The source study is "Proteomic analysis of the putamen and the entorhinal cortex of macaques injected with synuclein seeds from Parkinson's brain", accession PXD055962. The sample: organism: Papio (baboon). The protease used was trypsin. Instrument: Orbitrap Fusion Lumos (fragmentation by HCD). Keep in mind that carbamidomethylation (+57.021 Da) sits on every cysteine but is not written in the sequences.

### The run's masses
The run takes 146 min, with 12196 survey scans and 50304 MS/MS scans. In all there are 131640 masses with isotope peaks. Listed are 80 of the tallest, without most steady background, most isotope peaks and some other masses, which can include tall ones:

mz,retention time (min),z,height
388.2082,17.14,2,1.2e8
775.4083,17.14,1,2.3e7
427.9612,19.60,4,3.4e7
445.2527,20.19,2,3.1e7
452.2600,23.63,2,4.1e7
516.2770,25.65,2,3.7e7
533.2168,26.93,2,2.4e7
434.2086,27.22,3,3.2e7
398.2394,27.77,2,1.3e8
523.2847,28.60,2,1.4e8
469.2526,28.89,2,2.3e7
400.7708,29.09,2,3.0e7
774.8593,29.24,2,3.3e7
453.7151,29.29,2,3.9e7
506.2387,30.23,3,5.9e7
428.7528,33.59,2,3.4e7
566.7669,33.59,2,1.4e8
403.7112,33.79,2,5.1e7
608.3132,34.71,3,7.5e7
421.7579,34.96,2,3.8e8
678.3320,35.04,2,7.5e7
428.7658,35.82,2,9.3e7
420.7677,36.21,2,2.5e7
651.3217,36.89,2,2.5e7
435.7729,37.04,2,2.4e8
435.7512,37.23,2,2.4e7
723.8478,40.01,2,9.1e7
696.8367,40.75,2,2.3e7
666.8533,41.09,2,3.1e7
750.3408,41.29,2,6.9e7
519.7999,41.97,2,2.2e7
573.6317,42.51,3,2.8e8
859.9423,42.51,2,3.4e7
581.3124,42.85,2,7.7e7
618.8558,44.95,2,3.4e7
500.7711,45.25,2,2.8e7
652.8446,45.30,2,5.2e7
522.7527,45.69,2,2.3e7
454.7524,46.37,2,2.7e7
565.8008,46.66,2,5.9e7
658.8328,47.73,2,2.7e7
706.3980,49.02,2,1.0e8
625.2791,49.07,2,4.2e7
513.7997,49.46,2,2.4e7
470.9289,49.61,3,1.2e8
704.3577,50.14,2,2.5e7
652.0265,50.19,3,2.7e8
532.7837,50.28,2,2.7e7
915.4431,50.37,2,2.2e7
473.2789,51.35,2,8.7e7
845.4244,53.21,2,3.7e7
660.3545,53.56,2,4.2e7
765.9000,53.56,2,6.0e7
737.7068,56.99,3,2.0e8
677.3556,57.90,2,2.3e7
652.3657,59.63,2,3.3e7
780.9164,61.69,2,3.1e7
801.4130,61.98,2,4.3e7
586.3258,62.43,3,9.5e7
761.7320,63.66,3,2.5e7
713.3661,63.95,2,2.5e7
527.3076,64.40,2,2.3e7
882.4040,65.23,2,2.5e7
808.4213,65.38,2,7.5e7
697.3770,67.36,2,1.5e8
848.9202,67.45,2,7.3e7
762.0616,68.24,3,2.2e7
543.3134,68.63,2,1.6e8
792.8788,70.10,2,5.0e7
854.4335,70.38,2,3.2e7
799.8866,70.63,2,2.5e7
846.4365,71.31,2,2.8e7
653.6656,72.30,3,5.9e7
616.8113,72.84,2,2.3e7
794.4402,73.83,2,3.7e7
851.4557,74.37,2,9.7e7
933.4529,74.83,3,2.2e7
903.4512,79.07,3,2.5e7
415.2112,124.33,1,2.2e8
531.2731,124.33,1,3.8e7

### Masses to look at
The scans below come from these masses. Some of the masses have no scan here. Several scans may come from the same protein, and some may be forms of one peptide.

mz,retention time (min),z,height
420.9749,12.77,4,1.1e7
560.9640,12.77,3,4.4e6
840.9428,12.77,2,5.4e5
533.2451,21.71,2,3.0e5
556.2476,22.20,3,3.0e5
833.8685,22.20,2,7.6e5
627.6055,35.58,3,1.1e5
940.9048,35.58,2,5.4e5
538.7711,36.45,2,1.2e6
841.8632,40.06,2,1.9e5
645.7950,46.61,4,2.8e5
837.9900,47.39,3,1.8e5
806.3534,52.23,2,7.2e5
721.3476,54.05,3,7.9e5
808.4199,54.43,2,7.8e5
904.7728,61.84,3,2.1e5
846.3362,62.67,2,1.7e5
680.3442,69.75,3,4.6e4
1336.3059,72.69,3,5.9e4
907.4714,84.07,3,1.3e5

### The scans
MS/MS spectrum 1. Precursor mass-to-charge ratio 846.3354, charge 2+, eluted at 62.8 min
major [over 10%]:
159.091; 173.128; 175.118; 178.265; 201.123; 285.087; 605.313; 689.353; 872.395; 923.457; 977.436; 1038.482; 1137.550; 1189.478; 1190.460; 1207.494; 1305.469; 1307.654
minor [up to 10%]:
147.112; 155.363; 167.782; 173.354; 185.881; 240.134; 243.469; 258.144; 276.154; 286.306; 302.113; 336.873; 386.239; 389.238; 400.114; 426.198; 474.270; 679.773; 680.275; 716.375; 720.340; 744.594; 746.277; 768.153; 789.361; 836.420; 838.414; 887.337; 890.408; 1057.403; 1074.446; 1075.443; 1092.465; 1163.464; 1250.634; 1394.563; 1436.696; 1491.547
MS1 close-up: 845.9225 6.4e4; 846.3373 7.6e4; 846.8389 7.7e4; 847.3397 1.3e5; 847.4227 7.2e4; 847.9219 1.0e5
Ions assigned: 147.11 y1 +K | 276.15 y2 +E | 389.24 y3 +L | 605.31 y5 +SE | 720.34 y6 +D | 887.34 y7 +S[Phospho] | 1305.47 y11 | 1491.55 y12 +W | 746.28 y12^2 | 201.12 b2 +SL | 258.14 y2-H2O | 789.36 y7-H3PO4 | 890.41 y8-H3PO4 | 977.44 y9-H3PO4 | 1057.40 y9-H2O | 1092.47 y10-H3PO4 | 1207.49 y11-H3PO4 | 173.13 a2 | 159.09 imm W
Top candidate: SLWDDSTS[Phospho]DSELEK [98%]

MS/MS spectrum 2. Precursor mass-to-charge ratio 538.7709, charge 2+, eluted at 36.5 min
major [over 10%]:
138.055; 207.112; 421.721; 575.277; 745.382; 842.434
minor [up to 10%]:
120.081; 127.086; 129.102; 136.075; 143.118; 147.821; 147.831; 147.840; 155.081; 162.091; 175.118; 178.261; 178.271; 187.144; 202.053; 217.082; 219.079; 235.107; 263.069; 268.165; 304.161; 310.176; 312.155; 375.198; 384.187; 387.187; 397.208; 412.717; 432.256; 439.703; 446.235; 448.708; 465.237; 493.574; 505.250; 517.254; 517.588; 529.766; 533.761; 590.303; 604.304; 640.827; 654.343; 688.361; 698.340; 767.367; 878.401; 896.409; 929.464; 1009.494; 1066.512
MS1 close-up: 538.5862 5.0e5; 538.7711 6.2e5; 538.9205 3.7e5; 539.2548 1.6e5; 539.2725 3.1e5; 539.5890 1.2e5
Ions assigned: 175.12 y1 +R | 304.16 y2 +E | 375.20 y3 +A | 446.24 y4 +A | 575.28 y5 +E | 688.36 y6 +L | 745.38 y7 +G | 842.43 y8 +P | 421.72 y8^2 | 929.46 y9 +S | 465.24 y9^2 | 235.11 b2 +FS | 412.72 y8-H2O^2 | 207.11 a2 | 529.77 p-H2O^2 | 127.09 internal PG-CO | 155.08 internal PG | 268.17 internal PGL | 397.21 internal PGLE | 120.08 imm F
Top candidate: FSPGLEAAER [99%]
Apparently also in the isolation window: AM[Oxidation]DTLGIEYGDKER, charge 3, m/z 538.59; its peaks: 219.08 b2 | 432.26 y3 | 604.30 y5 | 767.37 y6 | 896.41 y7 | 1009.49 y8 | 1066.51 y9

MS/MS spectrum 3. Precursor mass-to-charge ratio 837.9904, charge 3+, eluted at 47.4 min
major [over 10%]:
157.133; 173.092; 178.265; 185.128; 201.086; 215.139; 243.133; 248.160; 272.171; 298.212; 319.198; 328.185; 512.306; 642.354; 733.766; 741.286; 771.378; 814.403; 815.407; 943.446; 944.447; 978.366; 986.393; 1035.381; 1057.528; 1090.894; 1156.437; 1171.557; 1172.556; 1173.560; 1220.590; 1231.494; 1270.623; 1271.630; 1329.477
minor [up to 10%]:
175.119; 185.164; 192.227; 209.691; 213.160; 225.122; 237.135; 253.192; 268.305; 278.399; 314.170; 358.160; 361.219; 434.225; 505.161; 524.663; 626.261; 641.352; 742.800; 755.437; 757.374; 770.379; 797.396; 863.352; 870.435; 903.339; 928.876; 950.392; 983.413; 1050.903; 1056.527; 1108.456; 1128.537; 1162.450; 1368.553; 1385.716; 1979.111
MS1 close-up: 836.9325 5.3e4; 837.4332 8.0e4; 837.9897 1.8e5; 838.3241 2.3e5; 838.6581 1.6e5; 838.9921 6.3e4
Ions assigned: 248.16 y2 +TK | 319.20 y3 +A | 434.23 y4 +D | 950.39 y8 | 1329.48 y11 +PS[Phospho]D | 733.77 y12^2 +H | 1035.38 y17^2 | 1156.44 y19^2 +LE | 201.09 b2 +AE | 314.17 b3 +L | 1231.49 y11-H3PO4 | 1368.55 y12-H3PO4 | 863.35 y15-H3PO4^2 | 903.34 y15-H2O^2 | 928.88 y16-H3PO4^2 | 986.39 y17-H3PO4^2 | 1050.90 y18-H3PO4^2 | 1090.89 y18-H2O^2 | 173.09 a2 | 358.16 internal LED | 505.16 internal EDME
Top candidate: AELEDMEEVHPS[Phospho]DEEEEDATK [95%]

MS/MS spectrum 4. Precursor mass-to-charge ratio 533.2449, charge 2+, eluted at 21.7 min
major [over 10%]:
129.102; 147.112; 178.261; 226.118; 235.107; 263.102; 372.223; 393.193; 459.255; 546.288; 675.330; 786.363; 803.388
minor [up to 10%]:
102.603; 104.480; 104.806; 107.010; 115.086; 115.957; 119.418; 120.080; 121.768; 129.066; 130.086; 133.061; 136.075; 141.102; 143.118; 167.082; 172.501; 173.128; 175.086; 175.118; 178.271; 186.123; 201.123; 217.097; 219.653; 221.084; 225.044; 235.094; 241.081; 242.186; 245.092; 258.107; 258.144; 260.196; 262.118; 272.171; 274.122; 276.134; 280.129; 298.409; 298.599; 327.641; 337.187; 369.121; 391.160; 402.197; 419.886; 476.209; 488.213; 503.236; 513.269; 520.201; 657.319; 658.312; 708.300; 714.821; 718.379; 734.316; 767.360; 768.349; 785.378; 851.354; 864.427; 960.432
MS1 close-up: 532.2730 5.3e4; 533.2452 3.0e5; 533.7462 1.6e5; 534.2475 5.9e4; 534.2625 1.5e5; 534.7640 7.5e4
Ions assigned: 147.11 y1 +K | 372.22 y3 +PQ | 459.26 y4 +S | 546.29 y5 +S | 675.33 y6 +E | 803.39 y7 +Q | 402.20 y7^2 | 263.10 b2 +DF | 391.16 b3 +Q | 520.20 b4 +E | 129.10 y1-H2O | 130.09 y1-NH3 | 258.14 y2-NH3 | 657.32 y6-H2O | 785.38 y7-H2O | 786.36 y7-NH3 | 393.19 y7-H2O^2 | 245.09 b2-H2O | 235.11 a2 | 226.12 internal PQ | 258.11 internal QE | 276.13 internal FQ | 120.08 imm F
Top candidate: DFQESSPQK [99%]

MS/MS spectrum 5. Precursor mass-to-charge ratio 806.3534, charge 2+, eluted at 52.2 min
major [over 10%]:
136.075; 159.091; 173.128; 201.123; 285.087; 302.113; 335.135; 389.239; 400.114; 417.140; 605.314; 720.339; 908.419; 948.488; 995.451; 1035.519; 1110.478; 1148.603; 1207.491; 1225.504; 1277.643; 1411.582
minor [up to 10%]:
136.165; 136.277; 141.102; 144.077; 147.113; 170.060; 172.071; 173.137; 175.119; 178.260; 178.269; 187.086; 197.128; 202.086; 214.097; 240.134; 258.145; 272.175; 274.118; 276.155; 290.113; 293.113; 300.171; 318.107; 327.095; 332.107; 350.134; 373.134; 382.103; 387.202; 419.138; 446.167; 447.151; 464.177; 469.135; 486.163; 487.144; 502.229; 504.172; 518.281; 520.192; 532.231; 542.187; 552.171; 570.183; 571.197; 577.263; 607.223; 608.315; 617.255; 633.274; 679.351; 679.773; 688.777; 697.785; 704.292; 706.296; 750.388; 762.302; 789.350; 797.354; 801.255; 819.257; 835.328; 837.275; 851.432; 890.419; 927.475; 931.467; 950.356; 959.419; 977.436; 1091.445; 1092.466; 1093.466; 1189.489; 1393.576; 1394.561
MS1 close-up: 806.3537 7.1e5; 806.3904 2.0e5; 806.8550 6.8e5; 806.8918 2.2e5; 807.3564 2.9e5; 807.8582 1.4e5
Relative to scan 1, the neutral mass is about 79.96 Da lighter. Shared peaks include scan 1's b2, y1, y2, y3, y5 and y6. Moved by the same mass, divided by the ion's charge: scan 1's y11 to 1225.50, y12 to 1411.58, y12^2 to 706.30.
Ions assigned: 147.11 y1 +K | 276.16 y2 +E | 389.24 y3 +L | 518.28 y4 +E | 605.31 y5 +S | 720.34 y6 +D | 908.42 y8 +TS | 995.45 y9 +S | 1110.48 y10 +D | 1225.50 y11 +D | 1411.58 y12 +W | 706.30 y12^2 | 201.12 b2 +SL | 387.20 b3 +W | 502.23 b4 +D | 617.26 b5 +D | 704.29 b6 +S | 258.15 y2-H2O | 977.44 y9-H2O | 1092.47 y10-H2O | 1207.49 y11-H2O | 1393.58 y12-H2O | 1394.56 y12-NH3 | 697.79 y12-NH3^2 | 173.13 a2 | 797.35 p-H2O^2 | 272.18 internal LW-CO | 274.12 internal WD-CO | 300.17 internal LW | 302.11 internal WD | 332.11 internal DSE | 417.14 internal WDD | 419.14 internal DDST | 504.17 internal WDDS | 159.09 imm W | 1093.47 y10-H2O isotope
Top candidate: SLWDDSTSDSELEK [99%]

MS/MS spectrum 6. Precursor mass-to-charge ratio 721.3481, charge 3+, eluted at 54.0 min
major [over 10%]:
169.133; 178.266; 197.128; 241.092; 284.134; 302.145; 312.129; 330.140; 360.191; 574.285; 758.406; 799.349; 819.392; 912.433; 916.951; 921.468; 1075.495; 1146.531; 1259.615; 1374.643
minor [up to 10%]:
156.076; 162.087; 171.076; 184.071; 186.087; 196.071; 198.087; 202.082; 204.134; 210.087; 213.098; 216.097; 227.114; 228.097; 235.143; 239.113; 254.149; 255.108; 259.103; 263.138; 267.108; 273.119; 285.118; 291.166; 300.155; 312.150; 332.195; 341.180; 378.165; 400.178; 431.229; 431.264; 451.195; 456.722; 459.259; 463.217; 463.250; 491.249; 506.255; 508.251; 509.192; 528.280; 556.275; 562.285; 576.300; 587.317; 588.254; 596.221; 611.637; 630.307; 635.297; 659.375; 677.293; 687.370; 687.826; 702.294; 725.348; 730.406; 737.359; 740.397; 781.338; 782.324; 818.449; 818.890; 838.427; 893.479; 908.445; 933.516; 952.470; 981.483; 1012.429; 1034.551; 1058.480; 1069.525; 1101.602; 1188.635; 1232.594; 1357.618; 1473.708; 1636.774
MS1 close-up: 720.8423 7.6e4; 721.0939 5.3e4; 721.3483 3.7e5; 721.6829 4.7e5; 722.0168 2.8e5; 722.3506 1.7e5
Ions assigned: 204.13 y2 +GK | 291.17 y3 +S | 451.20 y4 +C | 588.25 y5 +H | 702.29 y6 +N | 799.35 y7 +P | 400.18 y7^2 | 912.43 y8 +I | 456.72 y8^2 | 1075.50 y9 +Y | 1146.53 y10 +A | 1259.62 y11 +L | 630.31 y11^2 | 1374.64 y12 +D | 687.83 y12^2 | 1473.71 y13 +V | 737.36 y13^2 | 1636.77 y14 +Y | 818.89 y14^2 | 916.95 y16^2 +PV | 952.47 y17^2 +A | 202.08 b3 +GGS | 259.10 b4 +G | 330.14 b5 +A | 781.34 y7-H2O | 782.32 y7-NH3 | 1357.62 y12-NH3 | 908.45 y16-NH3^2 | 184.07 b3-H2O | 241.09 b4-H2O | 312.13 b5-H2O | 508.25 b7-H2O | 1069.53 b12-H2O | 1232.59 b13-H2O | 302.15 a5 | 169.13 internal PV-CO | 197.13 internal PV | 198.09 internal SGA-H2O | 216.10 internal SGA | 235.14 internal VY-CO | 263.14 internal VY | 273.12 internal GSGA | 300.16 internal DLA | 360.19 internal PVY | 378.17 internal YVD | 431.23 internal APVY | 459.26 internal PVYV | 463.22 internal DLAY | 491.25 internal YVDL | 509.19 internal PNHC | 574.29 internal PVYVD | 596.22 internal PNHCS | 687.37 internal PVYVDL | 819.39 y14^2 isotope
Top candidate: GGSGAPVYVDLAYIPNHCSGK [99%]

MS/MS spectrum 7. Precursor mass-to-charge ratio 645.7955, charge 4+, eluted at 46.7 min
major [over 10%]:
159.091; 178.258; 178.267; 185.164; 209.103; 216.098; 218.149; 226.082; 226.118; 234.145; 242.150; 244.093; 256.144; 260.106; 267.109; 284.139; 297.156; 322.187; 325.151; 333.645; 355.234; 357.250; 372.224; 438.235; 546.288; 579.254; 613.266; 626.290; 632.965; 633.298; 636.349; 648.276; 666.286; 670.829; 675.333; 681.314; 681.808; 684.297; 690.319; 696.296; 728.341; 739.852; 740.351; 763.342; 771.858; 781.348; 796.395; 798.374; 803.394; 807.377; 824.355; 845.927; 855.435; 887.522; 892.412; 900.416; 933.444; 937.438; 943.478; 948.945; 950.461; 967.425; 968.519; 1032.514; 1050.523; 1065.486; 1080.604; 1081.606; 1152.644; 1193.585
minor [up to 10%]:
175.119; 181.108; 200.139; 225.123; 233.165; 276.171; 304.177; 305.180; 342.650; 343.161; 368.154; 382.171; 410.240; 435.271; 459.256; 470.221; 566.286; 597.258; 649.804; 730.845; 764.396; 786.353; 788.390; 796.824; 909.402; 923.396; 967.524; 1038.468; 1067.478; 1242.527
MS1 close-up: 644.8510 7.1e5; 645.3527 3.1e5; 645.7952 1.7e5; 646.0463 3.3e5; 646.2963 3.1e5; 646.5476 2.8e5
Against scan 4, this peptide measures about 1514.68 Da heavier. Shared peaks include that scan's y3, y4, y5, y6 and y7.
Ions assigned: 372.22 y3 +PQK | 459.26 y4 +S | 546.29 y5 +S | 675.33 y6 +E | 803.39 y7 +Q | 950.46 y8 +F | 1065.49 y9 +D | 1193.59 y10 +K | 670.83 y11^2 +F | 728.34 y12^2 +D | 771.86 y13^2 +S | 807.38 y14^2 +A | 900.42 y15^2 +W | 948.95 y16^2 +P | 632.97 y16^3 | 267.11 b2 +EH | 368.15 b3 +T | 597.26 b5 +TQ | 684.30 b6 +S | 342.65 b6^2 | 781.35 b7 +P | 967.43 b8 +W | 1038.47 b9 +A | 786.35 y7-NH3 | 933.44 y8-NH3 | 798.37 y14-H2O^2 | 579.25 b5-H2O | 666.29 b6-H2O | 333.65 b6-H2O^2 | 763.34 b7-H2O | 382.17 b7-H2O^2 | 159.09 imm W | 633.30 y16^3 isotope
Top candidate: EHTTQSPWASDFKDFQESSPQK [99%]

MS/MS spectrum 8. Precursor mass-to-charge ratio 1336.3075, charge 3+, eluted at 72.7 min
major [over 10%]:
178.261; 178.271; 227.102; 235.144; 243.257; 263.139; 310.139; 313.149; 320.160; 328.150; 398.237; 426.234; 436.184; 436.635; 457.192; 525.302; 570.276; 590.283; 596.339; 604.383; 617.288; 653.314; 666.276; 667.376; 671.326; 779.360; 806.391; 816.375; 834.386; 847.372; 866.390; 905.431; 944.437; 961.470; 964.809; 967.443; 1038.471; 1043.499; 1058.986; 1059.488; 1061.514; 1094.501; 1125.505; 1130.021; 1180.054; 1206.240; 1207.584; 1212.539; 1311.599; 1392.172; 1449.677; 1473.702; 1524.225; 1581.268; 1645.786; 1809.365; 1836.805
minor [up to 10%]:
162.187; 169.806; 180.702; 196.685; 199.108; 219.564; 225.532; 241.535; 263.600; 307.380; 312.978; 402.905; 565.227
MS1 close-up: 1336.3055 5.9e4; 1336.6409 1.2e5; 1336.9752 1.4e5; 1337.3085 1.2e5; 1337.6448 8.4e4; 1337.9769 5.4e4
Ions assigned: none made
Top candidate: no confident match

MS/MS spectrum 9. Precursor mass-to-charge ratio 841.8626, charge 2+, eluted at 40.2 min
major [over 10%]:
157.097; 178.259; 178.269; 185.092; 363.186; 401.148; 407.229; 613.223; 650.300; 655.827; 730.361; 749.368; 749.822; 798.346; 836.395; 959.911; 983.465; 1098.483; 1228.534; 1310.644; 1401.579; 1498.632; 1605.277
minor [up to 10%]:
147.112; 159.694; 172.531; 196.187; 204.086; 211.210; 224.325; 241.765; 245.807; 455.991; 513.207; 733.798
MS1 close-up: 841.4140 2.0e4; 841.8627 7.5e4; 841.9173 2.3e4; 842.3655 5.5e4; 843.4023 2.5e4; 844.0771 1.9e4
Ions assigned: 147.11 y1 +K | 363.19 y3 +SE | 650.30 y6 +TGE | 749.37 y7 +V | 836.40 y8 +S | 983.47 y9 +F | 1098.48 y10 +D | 1401.58 y12 +CE[Methyl] | 1498.63 y13 +P | 749.82 y13^2 | 798.35 y14^2 +P | 185.09 b2 +SP | 157.10 a2 | 401.15 internal PCE[Methyl] | 613.22 internal PPCE[Methyl]D
Top candidate: SPPCE[Methyl]DFSVTGESEK [80%] or SPPCED[Methyl]FSVTGESEK [5%]
Too few site-determining ions to place the modification firmly.

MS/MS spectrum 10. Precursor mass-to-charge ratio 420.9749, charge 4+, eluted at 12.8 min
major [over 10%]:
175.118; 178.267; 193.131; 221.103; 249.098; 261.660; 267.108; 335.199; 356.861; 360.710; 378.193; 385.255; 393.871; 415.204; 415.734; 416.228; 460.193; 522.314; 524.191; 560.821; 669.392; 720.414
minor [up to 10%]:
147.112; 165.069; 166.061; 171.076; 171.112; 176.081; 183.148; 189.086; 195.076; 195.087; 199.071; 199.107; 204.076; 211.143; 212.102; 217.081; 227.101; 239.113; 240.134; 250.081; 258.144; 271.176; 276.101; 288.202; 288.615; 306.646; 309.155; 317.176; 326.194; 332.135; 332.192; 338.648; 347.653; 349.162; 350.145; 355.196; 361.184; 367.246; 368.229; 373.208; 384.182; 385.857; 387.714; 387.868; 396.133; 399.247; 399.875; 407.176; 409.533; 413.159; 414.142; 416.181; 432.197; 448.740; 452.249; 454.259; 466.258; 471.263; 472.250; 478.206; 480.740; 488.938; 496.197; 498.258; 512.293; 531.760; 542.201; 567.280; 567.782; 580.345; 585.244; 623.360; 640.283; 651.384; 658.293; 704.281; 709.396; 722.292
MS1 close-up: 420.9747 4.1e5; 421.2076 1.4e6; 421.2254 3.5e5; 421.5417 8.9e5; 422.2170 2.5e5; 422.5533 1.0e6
Ions assigned: 147.11 y1 +K | 373.21 y3 +PE | 669.39 y6 +PAK | 335.20 y6^2 | 399.25 y7^2 +K | 512.29 y9^2 +PE | 560.82 y10^2 +P | 488.94 y13^3 +SEK | 217.08 b2 +ES | 258.14 y2-H2O | 355.20 y3-H2O | 651.38 y6-H2O | 326.19 y6-H2O^2 | 199.07 b2-H2O | 189.09 a2
Top candidate: ESSEKPPEKPAKPEK [90%]

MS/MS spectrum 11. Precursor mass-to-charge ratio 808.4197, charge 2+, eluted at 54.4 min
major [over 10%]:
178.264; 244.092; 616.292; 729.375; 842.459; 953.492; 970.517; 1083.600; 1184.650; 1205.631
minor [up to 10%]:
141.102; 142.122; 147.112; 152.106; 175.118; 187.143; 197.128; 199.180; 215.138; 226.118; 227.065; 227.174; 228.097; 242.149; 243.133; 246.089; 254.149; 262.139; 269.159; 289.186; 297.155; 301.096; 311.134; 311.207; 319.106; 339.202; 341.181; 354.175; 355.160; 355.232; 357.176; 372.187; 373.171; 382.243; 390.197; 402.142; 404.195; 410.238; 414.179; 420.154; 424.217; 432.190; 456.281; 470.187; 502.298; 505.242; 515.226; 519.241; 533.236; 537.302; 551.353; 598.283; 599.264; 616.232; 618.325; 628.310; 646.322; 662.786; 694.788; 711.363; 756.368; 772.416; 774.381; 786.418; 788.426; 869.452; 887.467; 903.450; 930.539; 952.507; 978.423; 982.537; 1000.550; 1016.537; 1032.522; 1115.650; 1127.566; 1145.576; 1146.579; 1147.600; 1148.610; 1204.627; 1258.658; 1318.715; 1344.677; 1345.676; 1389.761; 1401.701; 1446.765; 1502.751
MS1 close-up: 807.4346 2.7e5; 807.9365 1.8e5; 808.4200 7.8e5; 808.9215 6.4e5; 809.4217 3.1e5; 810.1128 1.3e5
Ions assigned: 147.11 y1 +K | 262.14 y2 +D | 390.20 y3 +Q | 519.24 y4 +E | 616.29 y5 +P | 729.38 y6 +L | 842.46 y7 +L | 970.52 y8 +Q | 1083.60 y9 +I | 1184.65 y10 +T | 1344.68 y11 +C | 1401.70 y12 +G | 1502.75 y13 +T | 215.14 b2 +LT | 432.19 b4 +GC | 533.24 b5 +T | 646.32 b6 +I | 774.38 b7 +Q | 887.47 b8 +L | 1000.55 b9 +L | 372.19 y3-H2O | 373.17 y3-NH3 | 598.28 y5-H2O | 599.26 y5-NH3 | 711.36 y6-H2O | 952.51 y8-H2O | 953.49 y8-NH3 | 197.13 b2-H2O | 254.15 b3-H2O | 414.18 b4-H2O | 515.23 b5-H2O | 628.31 b6-H2O | 756.37 b7-H2O | 869.45 b8-H2O | 982.54 b9-H2O | 187.14 a2 | 404.20 a4 | 505.24 a5 | 618.33 a6 | 199.18 internal LL-CO | 227.17 internal LL | 242.15 internal IQ | 244.09 internal QD | 301.10 internal TGC-H2O | 319.11 internal TGC | 355.16 internal PEQ | 355.23 internal IQL | 420.15 internal TGCT | 456.28 internal TIQL | 470.19 internal PEQD | 1345.68 y11 isotope
Top candidate: LTGCTIQLLPEQDK [99%]
Apparently also in the isolation window: APGAIGPYSQAVLVDR, charge 2, m/z 807.43; its peaks: 175.12 y1 | 226.12 b3 | 297.16 b4 | 410.24 b5 | 502.30 y4 | 1147.60 y10 | 1204.63 y11

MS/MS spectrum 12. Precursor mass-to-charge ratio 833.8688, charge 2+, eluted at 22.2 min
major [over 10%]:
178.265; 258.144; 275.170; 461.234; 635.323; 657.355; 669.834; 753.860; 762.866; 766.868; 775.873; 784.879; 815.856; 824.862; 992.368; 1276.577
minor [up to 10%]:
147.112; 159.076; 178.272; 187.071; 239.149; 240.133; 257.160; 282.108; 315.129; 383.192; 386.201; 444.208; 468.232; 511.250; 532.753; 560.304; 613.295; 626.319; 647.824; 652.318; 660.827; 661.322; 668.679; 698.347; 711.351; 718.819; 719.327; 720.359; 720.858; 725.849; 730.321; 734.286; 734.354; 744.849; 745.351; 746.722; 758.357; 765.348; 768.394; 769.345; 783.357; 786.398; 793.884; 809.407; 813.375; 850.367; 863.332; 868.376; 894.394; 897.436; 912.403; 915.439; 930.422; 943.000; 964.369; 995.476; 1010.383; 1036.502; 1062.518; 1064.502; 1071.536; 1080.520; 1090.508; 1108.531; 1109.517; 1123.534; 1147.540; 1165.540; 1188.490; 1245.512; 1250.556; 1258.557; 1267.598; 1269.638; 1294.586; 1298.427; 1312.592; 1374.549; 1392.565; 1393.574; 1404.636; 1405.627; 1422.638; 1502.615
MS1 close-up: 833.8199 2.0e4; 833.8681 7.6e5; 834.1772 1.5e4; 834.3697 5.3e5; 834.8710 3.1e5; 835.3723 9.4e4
Ions assigned: 147.11 y1 +K | 275.17 y2 +Q | 461.23 y4 +GE | 560.30 y5 +V | 657.36 y6 +P | 786.40 y7 +E | 915.44 y8 +E | 1071.54 y9 +R | 1269.64 y11 +PT | 635.32 y11^2 | 718.82 y12^2 +S[Phospho] | 769.35 y13^2 +T | 1010.38 b8 | 1392.57 b12 | 257.16 y2-H2O | 258.14 y2-NH3 | 386.20 y3-H2O | 444.21 y4-NH3 | 897.44 y8-H2O | 626.32 y11-H2O^2 | 669.83 y12-H3PO4^2 | 720.36 y13-H3PO4^2 | 734.29 b6-H2O | 783.36 b7-H3PO4 | 863.33 b7-H2O | 912.40 b8-H3PO4 | 992.37 b8-H2O | 1108.53 b10-H3PO4 | 1188.49 b10-H2O | 1165.54 b11-H3PO4 | 1245.51 b11-H2O | 1294.59 b12-H3PO4 | 1374.55 b12-H2O | 1422.64 b13-H3PO4 | 1502.62 b13-H2O | 784.88 p-H3PO4^2 | 824.86 p-H2O^2 | 159.08 internal GE-CO | 187.07 internal GE | 315.13 internal GEQ | 383.19 internal EPVG | 511.25 internal PVGEQ | 613.30 internal PTREE | 719.33 y12^2 isotope | 720.86 y13-H3PO4^2 isotope | 1393.57 b12 isotope
Top candidate: ETS[Phospho]PTREEPVGEQK [99%]

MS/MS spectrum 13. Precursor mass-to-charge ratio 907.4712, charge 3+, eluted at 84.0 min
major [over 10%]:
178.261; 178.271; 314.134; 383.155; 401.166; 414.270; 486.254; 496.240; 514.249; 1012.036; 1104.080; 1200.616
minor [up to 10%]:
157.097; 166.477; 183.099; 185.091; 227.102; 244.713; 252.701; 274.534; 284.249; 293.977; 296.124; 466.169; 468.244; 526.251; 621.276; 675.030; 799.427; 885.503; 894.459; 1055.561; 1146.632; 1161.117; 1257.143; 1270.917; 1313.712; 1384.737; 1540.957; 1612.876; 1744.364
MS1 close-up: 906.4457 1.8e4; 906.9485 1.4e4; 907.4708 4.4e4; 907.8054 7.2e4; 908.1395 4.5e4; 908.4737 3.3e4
Ions assigned: 414.27 y4 | 885.50 y8 | 1200.62 y10 +EW | 1313.71 y11 +I | 1384.74 y12 +A | 1012.04 y18^2 | 1055.56 y19^2 +S | 1104.08 y20^2 +P | 185.09 b2 +SP | 314.13 b3 +E | 401.17 b4 +S | 514.25 b5 +L | 296.12 b3-H2O | 383.16 b4-H2O | 496.24 b5-H2O | 157.10 a2 | 486.25 a5 | 227.10 internal PE | 526.25 internal PALED
Top candidate: SPESLPSPALEDIAIEWEDKVPGLK [99%]

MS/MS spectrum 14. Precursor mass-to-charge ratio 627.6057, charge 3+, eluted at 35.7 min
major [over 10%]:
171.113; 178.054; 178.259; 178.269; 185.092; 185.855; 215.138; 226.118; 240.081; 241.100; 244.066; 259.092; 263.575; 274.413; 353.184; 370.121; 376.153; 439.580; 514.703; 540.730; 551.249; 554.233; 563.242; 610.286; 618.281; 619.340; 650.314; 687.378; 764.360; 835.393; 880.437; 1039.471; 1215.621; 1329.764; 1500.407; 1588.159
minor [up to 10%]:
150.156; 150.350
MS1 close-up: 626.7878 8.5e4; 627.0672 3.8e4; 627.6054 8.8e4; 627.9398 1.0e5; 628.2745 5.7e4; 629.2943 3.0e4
Ions assigned: 551.25 y5 | 650.31 y6 +V | 764.36 y7 +N | 835.39 y8 +A | 171.11 b2 +AV
Top candidate: AVEEEEEETANVGMSEK [90%]

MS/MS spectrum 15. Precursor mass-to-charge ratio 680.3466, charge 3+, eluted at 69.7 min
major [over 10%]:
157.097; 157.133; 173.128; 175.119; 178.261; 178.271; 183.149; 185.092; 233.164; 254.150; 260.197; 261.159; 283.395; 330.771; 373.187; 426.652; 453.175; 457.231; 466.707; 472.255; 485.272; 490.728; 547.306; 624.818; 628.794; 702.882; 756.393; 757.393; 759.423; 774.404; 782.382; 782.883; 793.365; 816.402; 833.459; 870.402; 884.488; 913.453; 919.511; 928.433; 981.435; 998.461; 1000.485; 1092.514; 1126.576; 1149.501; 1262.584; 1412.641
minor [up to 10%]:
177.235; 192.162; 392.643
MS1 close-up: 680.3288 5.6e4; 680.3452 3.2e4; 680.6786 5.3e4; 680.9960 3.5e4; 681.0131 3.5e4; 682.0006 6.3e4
Ions assigned: 175.12 y1 +R | 816.40 y7 | 913.45 y8 +P | 457.23 y8^2 | 1000.49 y9 +S | 185.09 b2 +SP | 774.40 b7 | 1126.58 b11 | 756.39 b7-H2O | 157.10 a2
Top candidate: SPFEIISPPASPPEMVGQR [90%]

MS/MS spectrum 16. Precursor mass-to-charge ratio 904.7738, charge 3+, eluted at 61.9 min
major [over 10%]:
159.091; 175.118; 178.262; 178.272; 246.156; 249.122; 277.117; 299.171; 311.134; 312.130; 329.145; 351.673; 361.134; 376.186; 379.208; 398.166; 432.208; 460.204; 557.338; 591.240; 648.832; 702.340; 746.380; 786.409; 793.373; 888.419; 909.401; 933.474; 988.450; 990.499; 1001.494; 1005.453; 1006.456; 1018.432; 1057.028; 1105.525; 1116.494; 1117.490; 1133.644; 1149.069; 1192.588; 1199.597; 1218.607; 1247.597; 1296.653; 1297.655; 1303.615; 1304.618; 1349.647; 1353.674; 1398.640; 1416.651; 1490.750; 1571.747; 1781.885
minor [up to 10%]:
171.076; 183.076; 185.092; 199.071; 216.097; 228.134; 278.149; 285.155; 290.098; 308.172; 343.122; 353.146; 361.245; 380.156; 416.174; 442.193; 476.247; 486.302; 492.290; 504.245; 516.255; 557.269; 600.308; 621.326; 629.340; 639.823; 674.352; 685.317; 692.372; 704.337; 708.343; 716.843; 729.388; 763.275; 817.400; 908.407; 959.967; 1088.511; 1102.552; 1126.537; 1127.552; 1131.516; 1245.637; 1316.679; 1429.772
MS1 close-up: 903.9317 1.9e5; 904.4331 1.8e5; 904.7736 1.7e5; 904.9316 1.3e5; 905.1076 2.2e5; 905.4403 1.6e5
Ions assigned: 175.12 y1 +R | 246.16 y2 +A | 476.25 y4 +TE | 702.34 y6 +PE | 351.67 y6^2 | 888.42 y7 +W | 1001.49 y8 +L | 1102.55 y9 +T | 1199.60 y10 +P | 600.31 y10^2 | 1296.65 y11 +P | 648.83 y11^2 | 1353.67 y12 +G | 1571.75 y14 +SM | 1781.89 y16 +PI | 959.97 y17^2 +H | 1057.03 y19^2 +PP | 1149.07 y21^2 +PS | 1192.59 y22^2 +S | 329.15 b3 +EAQ | 416.17 b4 +S | 1416.65 b14 | 685.32 y6-NH3 | 639.82 y11-H2O^2 | 1247.60 y23-H2O^2 | 183.08 b2-H2O | 311.13 b3-H2O | 398.17 b4-H2O | 1398.64 b14-H2O | 516.26 internal PSPPH | 629.34 internal PPHPIS | 692.37 internal PPTLWP | 159.09 imm W | 1297.66 y11 isotope
Top candidate: EAQSPSPPHPISMGPPTLWPETEAR [99%]

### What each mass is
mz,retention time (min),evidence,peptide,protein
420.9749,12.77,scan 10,ESSEKPPEKPAKPEK,MAP1A
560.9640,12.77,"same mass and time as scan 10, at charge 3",ESSEKPPEKPAKPEK,MAP1A
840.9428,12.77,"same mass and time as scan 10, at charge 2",ESSEKPPEKPAKPEK,MAP1A
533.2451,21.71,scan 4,DFQESSPQK,MAP1A
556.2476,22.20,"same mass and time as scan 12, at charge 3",ETS[Phospho]PTREEPVGEQK,MAP1A
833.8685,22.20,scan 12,ETS[Phospho]PTREEPVGEQK,MAP1A
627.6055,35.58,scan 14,AVEEEEEETANVGMSEK,MAP1A
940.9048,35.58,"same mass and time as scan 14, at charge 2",AVEEEEEETANVGMSEK,MAP1A
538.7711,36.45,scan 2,FSPGLEAAER,MAP1A
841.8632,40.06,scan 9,SPPCE[Methyl]DFSVTGESEK (site uncertain),MAP1A
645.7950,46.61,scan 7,EHTTQSPWASDFKDFQESSPQK,MAP1A
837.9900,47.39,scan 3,AELEDMEEVHPS[Phospho]DEEEEDATK,MAP1A
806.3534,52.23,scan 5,SLWDDSTSDSELEK,MAP1A
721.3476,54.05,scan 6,GGSGAPVYVDLAYIPNHCSGK,MAP1A
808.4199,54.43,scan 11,LTGCTIQLLPEQDK,MAP1A
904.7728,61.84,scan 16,EAQSPSPPHPISMGPPTLWPETEAR,MAP1A
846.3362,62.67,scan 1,SLWDDSTS[Phospho]DSELEK,MAP1A
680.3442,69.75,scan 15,SPFEIISPPASPPEMVGQR,MAP1A
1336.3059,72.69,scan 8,unknown,-
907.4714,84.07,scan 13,SPESLPSPALEDIAIEWEDKVPGLK,MAP1A

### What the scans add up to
- Scans 1, 2, 3, 4, 5, 6, 7, 9, 10, 11, 12, 13, 14, 15 and 16: 14 peptides of Microtubule-associated protein 1A (Predicted) (MAP1A, A9X1B4, Papio anubis). These scans cover residues 365-379, 656-676, 909-923, 937-953, 1083-1096, 1326-1350, 1667-1680, 1759-1780, 1806-1824, 2114-2127, 2136-2160, 2290-2299 and 2700-2720 of its 2818 residues.